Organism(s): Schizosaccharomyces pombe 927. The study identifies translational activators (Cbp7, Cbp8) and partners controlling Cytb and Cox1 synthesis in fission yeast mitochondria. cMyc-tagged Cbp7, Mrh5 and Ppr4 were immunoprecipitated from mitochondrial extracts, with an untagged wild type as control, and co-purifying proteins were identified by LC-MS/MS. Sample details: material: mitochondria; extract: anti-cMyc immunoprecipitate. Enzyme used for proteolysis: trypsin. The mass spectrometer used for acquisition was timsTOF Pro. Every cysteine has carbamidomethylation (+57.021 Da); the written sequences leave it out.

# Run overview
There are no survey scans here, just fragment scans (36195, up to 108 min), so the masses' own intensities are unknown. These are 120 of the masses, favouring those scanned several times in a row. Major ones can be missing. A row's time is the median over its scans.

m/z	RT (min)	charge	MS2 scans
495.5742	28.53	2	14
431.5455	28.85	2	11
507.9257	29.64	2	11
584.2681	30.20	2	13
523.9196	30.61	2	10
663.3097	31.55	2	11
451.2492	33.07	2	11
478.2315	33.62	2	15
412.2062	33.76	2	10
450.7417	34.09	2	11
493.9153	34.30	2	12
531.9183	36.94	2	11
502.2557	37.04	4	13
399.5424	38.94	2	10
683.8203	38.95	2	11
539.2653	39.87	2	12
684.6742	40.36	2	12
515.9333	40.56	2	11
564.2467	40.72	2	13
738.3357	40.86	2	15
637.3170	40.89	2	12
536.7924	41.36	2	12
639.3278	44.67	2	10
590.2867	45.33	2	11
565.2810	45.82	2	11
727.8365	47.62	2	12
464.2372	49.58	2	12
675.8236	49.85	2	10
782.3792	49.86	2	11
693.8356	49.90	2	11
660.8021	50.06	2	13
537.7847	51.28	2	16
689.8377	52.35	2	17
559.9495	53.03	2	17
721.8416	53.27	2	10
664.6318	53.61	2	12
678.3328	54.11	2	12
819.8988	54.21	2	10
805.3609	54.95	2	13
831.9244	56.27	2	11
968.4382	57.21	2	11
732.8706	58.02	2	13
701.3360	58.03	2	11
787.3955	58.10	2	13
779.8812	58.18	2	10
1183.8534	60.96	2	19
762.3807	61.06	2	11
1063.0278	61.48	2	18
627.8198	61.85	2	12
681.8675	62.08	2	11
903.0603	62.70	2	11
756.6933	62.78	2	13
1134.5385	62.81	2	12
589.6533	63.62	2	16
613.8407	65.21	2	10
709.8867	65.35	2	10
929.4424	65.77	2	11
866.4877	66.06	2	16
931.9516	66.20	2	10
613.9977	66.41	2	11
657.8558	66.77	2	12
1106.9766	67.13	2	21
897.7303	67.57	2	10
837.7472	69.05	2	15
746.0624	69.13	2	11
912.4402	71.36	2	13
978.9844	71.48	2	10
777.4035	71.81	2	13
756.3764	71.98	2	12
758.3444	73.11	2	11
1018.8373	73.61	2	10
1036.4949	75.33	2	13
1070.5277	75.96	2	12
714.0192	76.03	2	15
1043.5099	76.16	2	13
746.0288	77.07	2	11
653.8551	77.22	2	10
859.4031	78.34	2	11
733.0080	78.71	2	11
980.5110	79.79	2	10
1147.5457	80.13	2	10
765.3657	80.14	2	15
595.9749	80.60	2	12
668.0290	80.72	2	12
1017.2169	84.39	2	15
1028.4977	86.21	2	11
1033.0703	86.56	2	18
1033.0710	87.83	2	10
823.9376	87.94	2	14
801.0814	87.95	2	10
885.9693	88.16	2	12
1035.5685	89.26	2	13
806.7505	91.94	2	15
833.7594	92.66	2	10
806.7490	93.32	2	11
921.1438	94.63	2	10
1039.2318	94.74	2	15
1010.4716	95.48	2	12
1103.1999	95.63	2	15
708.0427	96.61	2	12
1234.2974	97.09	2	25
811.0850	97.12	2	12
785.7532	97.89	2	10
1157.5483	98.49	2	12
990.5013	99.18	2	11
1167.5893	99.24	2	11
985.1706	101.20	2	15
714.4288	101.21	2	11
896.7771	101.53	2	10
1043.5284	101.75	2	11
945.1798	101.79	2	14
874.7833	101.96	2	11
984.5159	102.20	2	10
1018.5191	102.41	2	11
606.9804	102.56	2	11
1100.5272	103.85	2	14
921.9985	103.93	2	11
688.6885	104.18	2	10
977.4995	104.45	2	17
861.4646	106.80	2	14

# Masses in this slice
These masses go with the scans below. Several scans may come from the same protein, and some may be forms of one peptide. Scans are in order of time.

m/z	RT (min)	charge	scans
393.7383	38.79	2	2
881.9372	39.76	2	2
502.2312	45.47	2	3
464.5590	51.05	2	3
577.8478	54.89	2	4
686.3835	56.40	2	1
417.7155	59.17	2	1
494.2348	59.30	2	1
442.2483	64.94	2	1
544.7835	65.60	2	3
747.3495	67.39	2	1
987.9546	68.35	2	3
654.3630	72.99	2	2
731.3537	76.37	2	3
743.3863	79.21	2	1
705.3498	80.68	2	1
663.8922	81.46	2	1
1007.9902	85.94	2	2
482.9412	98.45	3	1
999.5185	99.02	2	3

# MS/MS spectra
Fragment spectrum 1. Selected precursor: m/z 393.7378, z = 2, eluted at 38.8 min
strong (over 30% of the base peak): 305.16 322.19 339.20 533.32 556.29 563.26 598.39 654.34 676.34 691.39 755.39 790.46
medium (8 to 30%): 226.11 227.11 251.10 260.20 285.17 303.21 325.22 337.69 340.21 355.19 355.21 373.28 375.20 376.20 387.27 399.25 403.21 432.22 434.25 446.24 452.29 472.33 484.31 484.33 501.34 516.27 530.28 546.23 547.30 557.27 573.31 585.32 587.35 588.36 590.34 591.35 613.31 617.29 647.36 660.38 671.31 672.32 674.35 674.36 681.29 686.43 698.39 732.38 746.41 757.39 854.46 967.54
Candidate sequences: {"TSPQLLK": "fairly confident"}
From: Dihydroorotate dehydrogenase (quinone), mitochondrial (ura3, P32747)
Fragment assignments: y2 260.20; y3 373.28; y4-NH3 484.31; y4 501.34; y5 598.39

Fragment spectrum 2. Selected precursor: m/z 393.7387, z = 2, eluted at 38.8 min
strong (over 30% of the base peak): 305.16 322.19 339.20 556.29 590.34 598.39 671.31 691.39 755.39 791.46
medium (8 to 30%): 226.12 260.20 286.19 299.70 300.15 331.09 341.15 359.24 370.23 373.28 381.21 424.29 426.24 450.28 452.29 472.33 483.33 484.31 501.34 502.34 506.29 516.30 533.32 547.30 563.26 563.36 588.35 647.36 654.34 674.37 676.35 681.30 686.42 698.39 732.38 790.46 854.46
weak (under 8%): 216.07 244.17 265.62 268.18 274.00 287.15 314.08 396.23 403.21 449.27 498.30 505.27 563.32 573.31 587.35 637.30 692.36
Same precursor as scan 1 and at about the same time. Shared peaks include that scan's y2, y3, y4 and y5.
Candidate sequences: {"TSPQLLK": "fairly confident"}
From: Dihydroorotate dehydrogenase (quinone), mitochondrial (ura3, P32747)
Fragment assignments: y2 260.20; y5^2 299.70; y3 373.28; y4-H2O 483.33; y4-NH3 484.31; y4 501.34; y5 598.39

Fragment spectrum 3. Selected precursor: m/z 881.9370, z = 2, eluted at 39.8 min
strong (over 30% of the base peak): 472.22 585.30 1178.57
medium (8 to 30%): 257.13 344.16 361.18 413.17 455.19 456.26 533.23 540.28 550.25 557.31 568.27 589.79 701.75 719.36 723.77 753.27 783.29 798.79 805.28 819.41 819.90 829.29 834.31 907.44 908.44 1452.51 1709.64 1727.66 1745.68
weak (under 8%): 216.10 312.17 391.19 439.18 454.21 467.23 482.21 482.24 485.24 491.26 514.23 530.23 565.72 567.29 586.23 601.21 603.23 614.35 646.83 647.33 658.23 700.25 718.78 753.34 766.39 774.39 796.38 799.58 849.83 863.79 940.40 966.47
Candidate sequences: {"SQQQLPSSSTTQVSER": "fairly confident"}
From: Protein MIX23 (cid2, O74982)
Fragment assignments: b2 216.10; b3 344.16; y3 391.19; b4-H2O 454.21; b4-NH3 455.19; b4 472.22; b5-H2O 567.29; b5-NH3 568.27; b5 585.30; y11^2 589.79; y6 719.36; y14^2 774.39; y8 907.44; y8 M+1 908.44; y11 1178.57

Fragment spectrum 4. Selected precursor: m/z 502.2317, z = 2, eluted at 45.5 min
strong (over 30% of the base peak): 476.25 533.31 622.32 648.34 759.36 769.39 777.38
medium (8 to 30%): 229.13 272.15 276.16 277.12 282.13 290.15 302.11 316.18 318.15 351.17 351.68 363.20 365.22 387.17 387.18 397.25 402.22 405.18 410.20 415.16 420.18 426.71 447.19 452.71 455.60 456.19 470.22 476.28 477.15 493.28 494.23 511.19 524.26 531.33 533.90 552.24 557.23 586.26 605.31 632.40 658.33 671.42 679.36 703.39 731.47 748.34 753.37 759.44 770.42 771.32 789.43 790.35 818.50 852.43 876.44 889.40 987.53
Candidate sequences: {"SM(ox)FEQFAK": "confident"}
From: Phospholipid scramblase family protein C343.06c (SPAC343.06c, Q9UT84)
Fragment assignments: y3 365.22; internal FEQ-H2O 387.17; internal FEQ 405.18; b4-CH4SO 447.19; y4-NH3 476.25; y4 493.28; b4 511.19; internal FEQF 552.24; y5 622.32; y6 769.39; y7-CH4SO 852.43

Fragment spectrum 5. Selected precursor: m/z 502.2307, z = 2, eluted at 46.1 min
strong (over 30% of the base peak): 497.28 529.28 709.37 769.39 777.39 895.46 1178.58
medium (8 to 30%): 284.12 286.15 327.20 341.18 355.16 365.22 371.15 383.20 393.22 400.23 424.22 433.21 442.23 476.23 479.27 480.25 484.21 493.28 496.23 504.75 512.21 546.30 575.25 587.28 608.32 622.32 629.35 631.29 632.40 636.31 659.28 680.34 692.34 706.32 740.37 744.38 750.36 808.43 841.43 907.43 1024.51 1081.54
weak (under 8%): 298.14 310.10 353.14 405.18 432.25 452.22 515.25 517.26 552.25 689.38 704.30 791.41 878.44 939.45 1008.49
The same precursor as scan 4. Shared peaks include scan 4's y3, y4, y5 and y6.
Candidate sequences: {"SM(ox)FEQFAK": "fairly confident"}
From: Phospholipid scramblase family protein C343.06c (SPAC343.06c, Q9UT84)
Fragment assignments: y3 365.22; y4 493.28; b5-CH4SO 575.25; y5 622.32; y6 769.39
Likely co-fragmented peptide: NLVPGESVYNEKR (3+), giving b3 327.20; y4 546.30; y5 709.37; y6 808.43; y7 895.46; y8 1024.51; y10 1178.58

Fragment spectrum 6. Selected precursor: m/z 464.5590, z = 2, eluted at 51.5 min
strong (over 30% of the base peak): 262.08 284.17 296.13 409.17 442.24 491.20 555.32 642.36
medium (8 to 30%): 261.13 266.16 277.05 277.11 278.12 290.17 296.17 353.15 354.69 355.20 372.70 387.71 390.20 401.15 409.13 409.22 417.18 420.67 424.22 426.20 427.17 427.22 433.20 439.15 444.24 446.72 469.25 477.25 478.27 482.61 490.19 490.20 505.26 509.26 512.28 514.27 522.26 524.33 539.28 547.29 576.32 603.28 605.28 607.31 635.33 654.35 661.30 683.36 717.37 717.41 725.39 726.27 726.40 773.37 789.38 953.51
Candidate sequences: unknown

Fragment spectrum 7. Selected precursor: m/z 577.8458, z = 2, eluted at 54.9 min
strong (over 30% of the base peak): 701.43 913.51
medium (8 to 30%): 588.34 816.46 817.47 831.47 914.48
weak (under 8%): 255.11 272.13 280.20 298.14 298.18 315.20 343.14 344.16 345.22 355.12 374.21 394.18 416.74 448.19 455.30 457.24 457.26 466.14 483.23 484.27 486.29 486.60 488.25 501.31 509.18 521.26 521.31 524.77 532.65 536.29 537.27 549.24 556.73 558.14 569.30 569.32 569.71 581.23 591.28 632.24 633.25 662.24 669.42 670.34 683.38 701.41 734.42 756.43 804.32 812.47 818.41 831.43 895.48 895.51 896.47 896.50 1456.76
Candidate sequences: {"LKPDLSVINR": "confident"}
From: Dihydroorotate dehydrogenase (quinone), mitochondrial (ura3, P32747)
Fragment assignments: y2-NH3 272.13; y8^2 457.26; y4 501.31; y9^2 521.31; y5 588.34; y6 701.43; y7 816.46; y8-H2O 895.51; y8-NH3 896.47; y8 913.51

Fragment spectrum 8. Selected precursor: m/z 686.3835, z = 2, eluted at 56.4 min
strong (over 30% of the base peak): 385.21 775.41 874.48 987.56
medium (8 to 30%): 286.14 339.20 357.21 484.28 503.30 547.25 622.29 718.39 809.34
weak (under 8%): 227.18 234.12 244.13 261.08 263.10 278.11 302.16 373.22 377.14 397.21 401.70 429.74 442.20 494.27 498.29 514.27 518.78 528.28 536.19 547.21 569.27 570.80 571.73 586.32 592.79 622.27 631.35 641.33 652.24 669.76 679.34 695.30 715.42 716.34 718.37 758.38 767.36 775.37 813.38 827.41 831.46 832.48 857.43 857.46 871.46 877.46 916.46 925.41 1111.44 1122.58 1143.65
Candidate sequences: {"IDGVIVGNTTVQR": "confident"}
From: Dihydroorotate dehydrogenase (quinone), mitochondrial (ura3, P32747)
Fragment assignments: b3 286.14; a4 357.21; b4 385.21; b5 498.29; y4 503.30; y6 718.39; y7-NH3 758.38; y7 775.41; y8-NH3 857.46; y8 874.48; y9 987.56; y11 1143.65

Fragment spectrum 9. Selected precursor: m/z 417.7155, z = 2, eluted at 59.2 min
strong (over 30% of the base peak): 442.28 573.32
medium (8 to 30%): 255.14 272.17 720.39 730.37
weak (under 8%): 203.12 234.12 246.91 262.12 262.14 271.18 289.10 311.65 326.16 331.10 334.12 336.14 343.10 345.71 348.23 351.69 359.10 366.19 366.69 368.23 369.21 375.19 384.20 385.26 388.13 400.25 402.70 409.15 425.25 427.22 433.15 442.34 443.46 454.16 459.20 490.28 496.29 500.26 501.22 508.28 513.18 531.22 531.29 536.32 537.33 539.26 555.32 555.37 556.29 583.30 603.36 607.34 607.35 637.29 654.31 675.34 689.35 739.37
Candidate sequences: {"NFMGLPR": "confident"}
From: Phospholipid scramblase family protein C343.06c (SPAC343.06c, Q9UT84)
Fragment assignments: a2 234.12; y2-NH3 255.14; b2 262.12; y2 272.17; internal FMG 336.14; y3-NH3 368.23; y3 385.26; y4-NH3 425.25; b4-NH3 433.15; y4 442.28; y5-NH3 556.29; y5 573.32; y6 720.39

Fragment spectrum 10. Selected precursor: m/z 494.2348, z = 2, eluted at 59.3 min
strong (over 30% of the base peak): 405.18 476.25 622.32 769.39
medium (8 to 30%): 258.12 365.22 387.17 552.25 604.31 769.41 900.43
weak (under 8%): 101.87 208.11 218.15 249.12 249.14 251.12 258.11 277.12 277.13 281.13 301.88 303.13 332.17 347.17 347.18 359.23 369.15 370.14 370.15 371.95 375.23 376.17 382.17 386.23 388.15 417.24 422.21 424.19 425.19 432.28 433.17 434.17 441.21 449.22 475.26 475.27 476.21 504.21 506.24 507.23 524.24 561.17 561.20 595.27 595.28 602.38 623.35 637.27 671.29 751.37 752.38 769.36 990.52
Against scan 5, this peptide measures about 15.99 Da lighter. Recurring here: scan 5's y3, y5 and y6.
Candidate sequences: {"SMFEQFAK": "confident"}
From: Phospholipid scramblase family protein C343.06c (SPAC343.06c, Q9UT84)
Fragment assignments: y2 218.15; internal FE-CO 249.12; internal EQ 258.11; internal FE 277.12; y3 365.22; internal FEQ-H2O 387.17; internal FEQ 405.18; internal EQFA 476.21; y4-NH3 476.25; y5-H2O 604.31; y5 622.32; y6-H2O 751.37; y6 769.39; y7 900.43

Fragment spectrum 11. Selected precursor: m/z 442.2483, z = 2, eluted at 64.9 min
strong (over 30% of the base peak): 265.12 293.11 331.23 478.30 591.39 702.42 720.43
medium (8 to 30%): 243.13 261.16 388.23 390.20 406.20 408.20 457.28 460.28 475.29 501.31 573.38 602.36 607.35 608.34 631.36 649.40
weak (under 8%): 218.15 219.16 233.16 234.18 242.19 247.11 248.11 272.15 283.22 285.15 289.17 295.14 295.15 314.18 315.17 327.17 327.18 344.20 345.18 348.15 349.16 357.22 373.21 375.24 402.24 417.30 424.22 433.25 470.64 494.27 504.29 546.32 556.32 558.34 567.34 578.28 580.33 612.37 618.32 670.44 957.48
Candidate sequences: {"YELFLAK": "confident"}
From: Phospholipid scramblase family protein C343.06c (SPAC343.06c, Q9UT84)
Fragment assignments: y2 218.15; internal EL 243.13; internal LF 261.16; a2 265.12; b2 293.11; y3 331.23; b3 406.20; precursor-H2O^2 433.25; y4 478.30; y5 591.39; y6-H2O 702.42; y6 720.43

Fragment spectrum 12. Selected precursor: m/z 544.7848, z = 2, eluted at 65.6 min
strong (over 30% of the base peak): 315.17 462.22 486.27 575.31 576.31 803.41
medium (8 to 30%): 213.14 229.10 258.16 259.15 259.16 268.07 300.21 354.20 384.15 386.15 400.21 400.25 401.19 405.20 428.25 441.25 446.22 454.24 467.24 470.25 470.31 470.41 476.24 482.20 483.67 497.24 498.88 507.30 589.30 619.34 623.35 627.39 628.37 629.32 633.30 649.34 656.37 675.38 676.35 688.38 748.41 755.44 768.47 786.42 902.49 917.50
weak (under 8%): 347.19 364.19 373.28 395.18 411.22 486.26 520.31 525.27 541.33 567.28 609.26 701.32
Candidate sequences: {"WVDIIGKEE": "confident"}
From: Dihydroorotate dehydrogenase (quinone), mitochondrial (ura3, P32747)
Fragment assignments: a2 258.16; internal GKE 315.17; b3 401.19; y3 405.20; internal IGKE 428.25; y4 462.22; y5 575.31; y6 688.38; y7 803.41; y8 902.49

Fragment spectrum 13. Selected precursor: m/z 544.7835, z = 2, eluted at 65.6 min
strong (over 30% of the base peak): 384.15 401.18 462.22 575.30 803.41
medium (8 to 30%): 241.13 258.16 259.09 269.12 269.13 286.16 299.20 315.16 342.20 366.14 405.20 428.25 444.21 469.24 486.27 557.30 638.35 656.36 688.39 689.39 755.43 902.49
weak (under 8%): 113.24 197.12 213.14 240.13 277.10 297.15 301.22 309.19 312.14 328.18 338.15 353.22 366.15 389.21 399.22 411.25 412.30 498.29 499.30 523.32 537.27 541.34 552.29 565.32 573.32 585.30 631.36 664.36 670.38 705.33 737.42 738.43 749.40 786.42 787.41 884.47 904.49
Same precursor as scan 12 and at about the same time. Shared peaks include scan 12's b3, y3, y4, y5, y6, y7 and y8.
Candidate sequences: {"WVDIIGKEE": "confident"}
From: Dihydroorotate dehydrogenase (quinone), mitochondrial (ura3, P32747)
Fragment assignments: a2 258.16; y2-H2O 259.09; y2 277.10; b2 286.16; internal GKE 315.16; internal VDI 328.18; internal DII 342.20; internal DIIG 399.22; b3 401.18; y3 405.20; internal IGKE 428.25; y4-H2O 444.21; y4 462.22; y5-H2O 557.30; y5 575.30; y6-H2O 670.38; y6 688.39; y7 803.41; y8-H2O 884.47; y8 902.49

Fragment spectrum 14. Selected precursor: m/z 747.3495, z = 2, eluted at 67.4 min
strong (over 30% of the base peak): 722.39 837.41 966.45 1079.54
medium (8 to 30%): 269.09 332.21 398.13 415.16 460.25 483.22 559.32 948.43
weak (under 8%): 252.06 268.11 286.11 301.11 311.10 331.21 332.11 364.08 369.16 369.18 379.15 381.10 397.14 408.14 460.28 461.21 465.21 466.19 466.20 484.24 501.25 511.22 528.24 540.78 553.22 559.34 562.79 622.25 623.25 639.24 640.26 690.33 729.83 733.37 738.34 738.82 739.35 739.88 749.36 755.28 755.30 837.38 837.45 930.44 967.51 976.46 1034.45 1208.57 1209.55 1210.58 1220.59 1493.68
Candidate sequences: {"NGNEIEDYVEGVR": "confident"}
From: Dihydroorotate dehydrogenase (quinone), mitochondrial (ura3, P32747)
Fragment assignments: b3-H2O 268.11; b3-NH3 269.09; b3 286.11; y3 331.21; b4-H2O 397.14; b4-NH3 398.13; internal EDY 408.14; b4 415.16; y4 460.25; b5-NH3 511.22; b5 528.24; y5 559.32; b6-NH3 640.26; y12^2 690.33; y6 722.39; precursor-H2O^2 738.34; precursor-NH3^2 738.82; b7-NH3 755.28; y7 837.41; y8-H2O 948.43; y8 966.45; b9 1034.45; y9 1079.54; y10 1208.57; precursor 1493.68

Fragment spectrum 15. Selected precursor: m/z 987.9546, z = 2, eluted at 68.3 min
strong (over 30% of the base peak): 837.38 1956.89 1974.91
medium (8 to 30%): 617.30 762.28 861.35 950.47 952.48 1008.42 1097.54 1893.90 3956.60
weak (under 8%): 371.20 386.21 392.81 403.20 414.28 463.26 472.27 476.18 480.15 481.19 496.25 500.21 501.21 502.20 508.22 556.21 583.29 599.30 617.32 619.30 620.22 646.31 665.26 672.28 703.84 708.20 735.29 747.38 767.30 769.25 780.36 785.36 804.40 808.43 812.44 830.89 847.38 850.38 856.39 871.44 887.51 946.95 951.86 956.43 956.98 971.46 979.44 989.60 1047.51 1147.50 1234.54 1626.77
Candidate sequences: {"QLEM(ox)M(ox)NVFLGYEQANR": "fairly confident"}
From: Phospholipid scramblase family protein C343.06c (SPAC343.06c, Q9UT84)
Fragment assignments: b3 371.20; b4-H2O 500.21; b4-NH3 501.21; internal M(ox)NVF 508.22; y5-H2O 599.30; y5 617.30; b5 665.26; b6-NH3 762.28; y6 780.36; y7 837.38; b7-NH3 861.35; y8 950.47; precursor-NH3^2 979.44; b8-NH3 1008.42; y9 1097.54; precursor 1974.91

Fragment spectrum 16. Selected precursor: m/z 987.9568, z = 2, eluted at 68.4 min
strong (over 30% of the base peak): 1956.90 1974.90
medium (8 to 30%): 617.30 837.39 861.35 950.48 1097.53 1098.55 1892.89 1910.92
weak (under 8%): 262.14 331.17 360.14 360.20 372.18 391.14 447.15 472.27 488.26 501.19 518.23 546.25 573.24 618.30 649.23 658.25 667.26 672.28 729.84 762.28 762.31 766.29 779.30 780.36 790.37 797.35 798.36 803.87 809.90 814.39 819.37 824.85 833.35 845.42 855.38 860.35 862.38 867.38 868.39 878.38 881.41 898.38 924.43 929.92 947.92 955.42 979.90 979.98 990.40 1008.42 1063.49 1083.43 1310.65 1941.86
The same precursor as scan 15 and at about the same time. Recurring here: scan 15's y5, y6, y7, y8 and y9.
Candidate sequences: {"QLEM(ox)M(ox)NVFLGYEQANR": "confident"}
From: Phospholipid scramblase family protein C343.06c (SPAC343.06c, Q9UT84)
Fragment assignments: y3 360.20; y4 488.26; b4 518.23; y5 617.30; b6-NH3 762.28; b6 779.30; y6 780.36; y7-H2O 819.37; y7 837.39; b7-H2O 860.35; b7-NH3 861.35; y14^2 867.38; b7 878.38; y8 950.48; b8-NH3 1008.42; y9 1097.53; y11 1310.65; precursor 1974.90

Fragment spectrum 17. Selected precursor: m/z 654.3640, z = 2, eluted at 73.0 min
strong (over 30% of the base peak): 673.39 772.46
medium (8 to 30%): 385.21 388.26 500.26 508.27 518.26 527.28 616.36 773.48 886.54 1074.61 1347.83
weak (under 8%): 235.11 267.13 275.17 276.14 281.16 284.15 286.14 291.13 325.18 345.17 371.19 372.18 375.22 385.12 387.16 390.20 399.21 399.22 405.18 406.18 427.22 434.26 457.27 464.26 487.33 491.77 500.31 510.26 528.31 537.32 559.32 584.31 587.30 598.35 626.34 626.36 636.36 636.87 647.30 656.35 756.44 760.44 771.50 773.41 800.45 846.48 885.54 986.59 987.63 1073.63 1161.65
Candidate sequences: {"FSSTLVGEVLQK": "confident"}
From: Phospholipid scramblase family protein C343.06c (SPAC343.06c, Q9UT84)
Fragment assignments: b2 235.11; y3 388.26; internal LVGE 399.22; b4-H2O 405.18; y4 487.33; b5-H2O 518.26; y10-H2O^2 528.31; y10^2 537.32; y5-H2O 598.35; y5 616.36; y6 673.39; y7 772.46; y8 885.54; y9 986.59; y10 1073.63

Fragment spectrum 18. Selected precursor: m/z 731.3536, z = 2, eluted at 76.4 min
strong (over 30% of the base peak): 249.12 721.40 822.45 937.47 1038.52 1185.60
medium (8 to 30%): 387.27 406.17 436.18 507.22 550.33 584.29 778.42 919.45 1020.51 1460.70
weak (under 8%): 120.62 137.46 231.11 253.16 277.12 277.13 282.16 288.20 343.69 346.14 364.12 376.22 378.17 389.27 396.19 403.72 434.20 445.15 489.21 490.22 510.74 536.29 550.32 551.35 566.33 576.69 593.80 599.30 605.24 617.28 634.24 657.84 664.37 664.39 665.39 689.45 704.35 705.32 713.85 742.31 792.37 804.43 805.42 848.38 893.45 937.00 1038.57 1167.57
Candidate sequences: {"EFFTDTGNYVLR": "confident"}
From: Phospholipid scramblase family protein C343.06c (SPAC343.06c, Q9UT84)
Fragment assignments: a2 249.12; b2 277.12; y2 288.20; internal YVL 376.22; y3 387.27; a3 396.19; b3-H2O 406.17; internal GNYV 434.20; internal TGNY 436.18; b4-H2O 507.22; y4 550.33; y10-H2O^2 584.29; y11-H2O^2 657.84; y5 664.37; y6 721.40; y7-H2O 804.43; y7-NH3 805.42; y7 822.45; y8-H2O 919.45; y8 937.47; y9-H2O 1020.51; y9 1038.52; y10-H2O 1167.57; y10 1185.60

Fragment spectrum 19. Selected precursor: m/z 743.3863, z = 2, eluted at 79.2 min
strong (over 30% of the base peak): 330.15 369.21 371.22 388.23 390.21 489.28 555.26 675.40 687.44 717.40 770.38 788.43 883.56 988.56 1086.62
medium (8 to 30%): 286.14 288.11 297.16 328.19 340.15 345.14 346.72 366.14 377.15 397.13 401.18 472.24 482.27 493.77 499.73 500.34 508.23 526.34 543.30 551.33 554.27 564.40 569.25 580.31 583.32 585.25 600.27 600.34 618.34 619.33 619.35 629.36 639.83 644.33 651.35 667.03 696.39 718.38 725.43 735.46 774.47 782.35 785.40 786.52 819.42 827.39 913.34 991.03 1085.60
Candidate sequences: {"VADDPSLAVEVWGK": "confident"}
From: Dihydroorotate dehydrogenase (quinone), mitochondrial (ura3, P32747)
Fragment assignments: b3 286.14; internal VEV 328.19; y3 390.21; y4 489.28; y10^2 543.30; b6 585.25; y6 717.40; y7 788.43; y9 988.56; y10 1085.60

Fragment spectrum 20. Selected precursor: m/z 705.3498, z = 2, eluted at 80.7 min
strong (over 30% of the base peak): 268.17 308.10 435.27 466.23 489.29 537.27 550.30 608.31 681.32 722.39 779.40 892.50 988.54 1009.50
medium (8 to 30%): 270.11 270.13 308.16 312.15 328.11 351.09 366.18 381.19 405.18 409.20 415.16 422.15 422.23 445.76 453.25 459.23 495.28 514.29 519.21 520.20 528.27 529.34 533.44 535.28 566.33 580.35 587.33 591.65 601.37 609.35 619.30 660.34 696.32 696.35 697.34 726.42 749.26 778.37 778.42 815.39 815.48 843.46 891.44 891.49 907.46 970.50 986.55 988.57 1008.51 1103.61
Candidate sequences: {"FCNPIGLAAGFDK": "confident"}
From: Dihydroorotate dehydrogenase (quinone), mitochondrial (ura3, P32747)
Fragment assignments: b2 308.10; y3 409.20; b3 422.15; y4 466.23; b4 519.21; y5 537.27; y6 608.31; precursor-H2O^2 696.35; y8 778.42; y9 891.49; y10 988.54

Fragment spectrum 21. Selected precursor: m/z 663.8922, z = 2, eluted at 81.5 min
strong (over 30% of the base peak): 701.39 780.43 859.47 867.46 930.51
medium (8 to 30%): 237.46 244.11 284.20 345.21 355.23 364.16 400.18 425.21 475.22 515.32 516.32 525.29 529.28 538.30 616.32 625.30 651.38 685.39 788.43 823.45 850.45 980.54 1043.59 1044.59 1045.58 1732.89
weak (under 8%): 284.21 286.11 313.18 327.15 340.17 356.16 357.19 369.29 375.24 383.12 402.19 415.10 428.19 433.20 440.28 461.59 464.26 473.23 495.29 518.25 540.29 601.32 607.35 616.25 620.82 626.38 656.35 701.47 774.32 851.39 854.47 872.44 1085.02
Candidate sequences: {"VAILAASWGITPK": "confident"}
From: Dihydroorotate dehydrogenase (quinone), mitochondrial (ura3, P32747)
Fragment assignments: b3 284.20; y3 345.21; y4-H2O 440.28; y5 515.32; b7 626.38; y6 701.39; y7 788.43; y8 859.47; y9 930.51; y10 1043.59; y10 M+1 1044.59

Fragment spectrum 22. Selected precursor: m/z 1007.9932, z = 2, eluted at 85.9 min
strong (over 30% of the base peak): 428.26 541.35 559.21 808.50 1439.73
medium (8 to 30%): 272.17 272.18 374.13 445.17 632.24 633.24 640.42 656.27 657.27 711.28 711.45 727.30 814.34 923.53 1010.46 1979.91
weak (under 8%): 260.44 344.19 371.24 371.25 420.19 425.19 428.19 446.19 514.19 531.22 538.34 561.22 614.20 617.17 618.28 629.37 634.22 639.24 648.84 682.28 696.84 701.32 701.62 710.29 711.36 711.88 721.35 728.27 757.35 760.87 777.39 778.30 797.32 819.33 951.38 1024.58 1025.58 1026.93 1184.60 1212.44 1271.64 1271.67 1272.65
Candidate sequences: {"QFDANPASCTDPAVLGVPR": "confident"}
From: Dihydroorotate dehydrogenase (quinone), mitochondrial (ura3, P32747)
Fragment assignments: y2 272.17; y3 371.24; b3-NH3 374.13; y4 428.26; b4-NH3 445.17; y5 541.35; b5-NH3 559.21; internal PASCTD 632.24; y6 640.42; b6-NH3 656.27; y14-H2O^2 711.36; y7 711.45; b7-NH3 727.30; y15^2 777.39; y8 808.50; b8-NH3 814.34; y9 923.53; y10 1024.58; y11 1184.60; y12 1271.64; y12 M+1 1272.65; y14 1439.73

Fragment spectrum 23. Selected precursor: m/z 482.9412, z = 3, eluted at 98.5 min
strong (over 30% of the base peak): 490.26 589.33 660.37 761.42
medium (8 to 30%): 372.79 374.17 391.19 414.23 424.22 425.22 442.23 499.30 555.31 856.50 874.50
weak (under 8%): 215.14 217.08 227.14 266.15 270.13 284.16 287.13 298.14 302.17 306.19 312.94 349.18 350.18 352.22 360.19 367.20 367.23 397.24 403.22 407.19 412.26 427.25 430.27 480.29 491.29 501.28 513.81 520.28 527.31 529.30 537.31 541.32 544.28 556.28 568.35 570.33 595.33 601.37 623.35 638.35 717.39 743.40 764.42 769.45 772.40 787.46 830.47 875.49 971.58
Candidate sequences: {"SALSTLLTAVVSER": "fairly confident"}
From: Dihydroorotate dehydrogenase (quinone), mitochondrial (ura3, P32747)
Fragment assignments: internal TL 215.14; internal SE 217.08; y2-NH3 287.13; internal LST 302.17; y3-NH3 374.17; y3 391.19; b5-H2O 442.23; y4 490.26; b6-H2O 555.31; y5 589.33; y6 660.37; y7-H2O 743.40; y7 761.42; b8-H2O 769.45; b8 787.46; y8-H2O 856.50; y8 874.50

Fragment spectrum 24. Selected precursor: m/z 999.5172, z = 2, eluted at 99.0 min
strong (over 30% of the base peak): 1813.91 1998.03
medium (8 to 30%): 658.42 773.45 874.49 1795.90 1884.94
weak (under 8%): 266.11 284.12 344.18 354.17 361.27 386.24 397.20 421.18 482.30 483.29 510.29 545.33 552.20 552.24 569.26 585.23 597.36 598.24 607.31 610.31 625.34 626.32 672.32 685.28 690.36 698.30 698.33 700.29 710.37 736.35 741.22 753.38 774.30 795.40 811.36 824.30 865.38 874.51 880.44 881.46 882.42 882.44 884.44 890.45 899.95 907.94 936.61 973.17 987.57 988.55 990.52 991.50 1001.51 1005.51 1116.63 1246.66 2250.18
Candidate sequences: {"IAPDLNEEELTDIADVLK": "confident"}
From: Dihydroorotate dehydrogenase (quinone), mitochondrial (ura3, P32747)
Fragment assignments: internal APD 284.12; b4 397.20; a5 482.30; b5 510.29; y5 545.33; internal PDLNE 569.26; b6-NH3 607.31; y6 658.42; internal PDLNEE 698.30; b7-NH3 736.35; b7 753.38; y7 773.45; b8-NH3 865.38; y8 874.49; b8 882.42; y9 987.57; precursor-H2O^2 990.52; y10 1116.63; y16-H2O 1795.90; y16 1813.91; y17 1884.94; precursor 1998.03

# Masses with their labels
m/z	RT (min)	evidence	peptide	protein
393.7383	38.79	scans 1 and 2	TSPQLLK	ura3
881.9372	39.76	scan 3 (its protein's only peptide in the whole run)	SQQQLPSSSTTQVSER	cid2 (rests on one peptide)
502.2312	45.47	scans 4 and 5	SM(ox)FEQFAK	SPAC343.06c
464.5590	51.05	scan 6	unknown	-
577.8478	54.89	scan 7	LKPDLSVINR	ura3
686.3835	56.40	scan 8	IDGVIVGNTTVQR	ura3
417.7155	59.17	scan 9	NFMGLPR	SPAC343.06c
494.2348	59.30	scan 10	SMFEQFAK	SPAC343.06c
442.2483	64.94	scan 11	YELFLAK	SPAC343.06c
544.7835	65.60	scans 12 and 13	WVDIIGKEE	ura3
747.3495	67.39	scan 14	NGNEIEDYVEGVR	ura3
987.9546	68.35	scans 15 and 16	QLEM(ox)M(ox)NVFLGYEQANR	SPAC343.06c
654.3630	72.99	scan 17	FSSTLVGEVLQK	SPAC343.06c
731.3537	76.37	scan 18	EFFTDTGNYVLR	SPAC343.06c
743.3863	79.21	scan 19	VADDPSLAVEVWGK	ura3
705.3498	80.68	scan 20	FCNPIGLAAGFDK	ura3
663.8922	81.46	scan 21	VAILAASWGITPK	ura3
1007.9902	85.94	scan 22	QFDANPASCTDPAVLGVPR	ura3
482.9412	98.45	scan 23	SALSTLLTAVVSER	ura3
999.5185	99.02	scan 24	IAPDLNEEELTDIADVLK	ura3

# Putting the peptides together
- Scans 1, 2, 7, 8, 12, 13, 14, 19, 20, 21, 22, 23 and 24: 11 peptides of Dihydroorotate dehydrogenase (quinone), mitochondrial (ura3, P32747). These scans cover residues 84-96, 99-112, 114-126, 163-172, 198-223, 240-252, 280-293, 307-324, 328-340 and 435-443 of its 443 residues.
- Scans 4, 5, 9, 10, 11, 15, 16, 17 and 18: 6 peptides of Phospholipid scramblase family protein C343.06c (SPAC343.06c, Q9UT84). These scans cover residues 84-99, 172-183, 191-197, 199-206 and 232-250 of its 381 residues.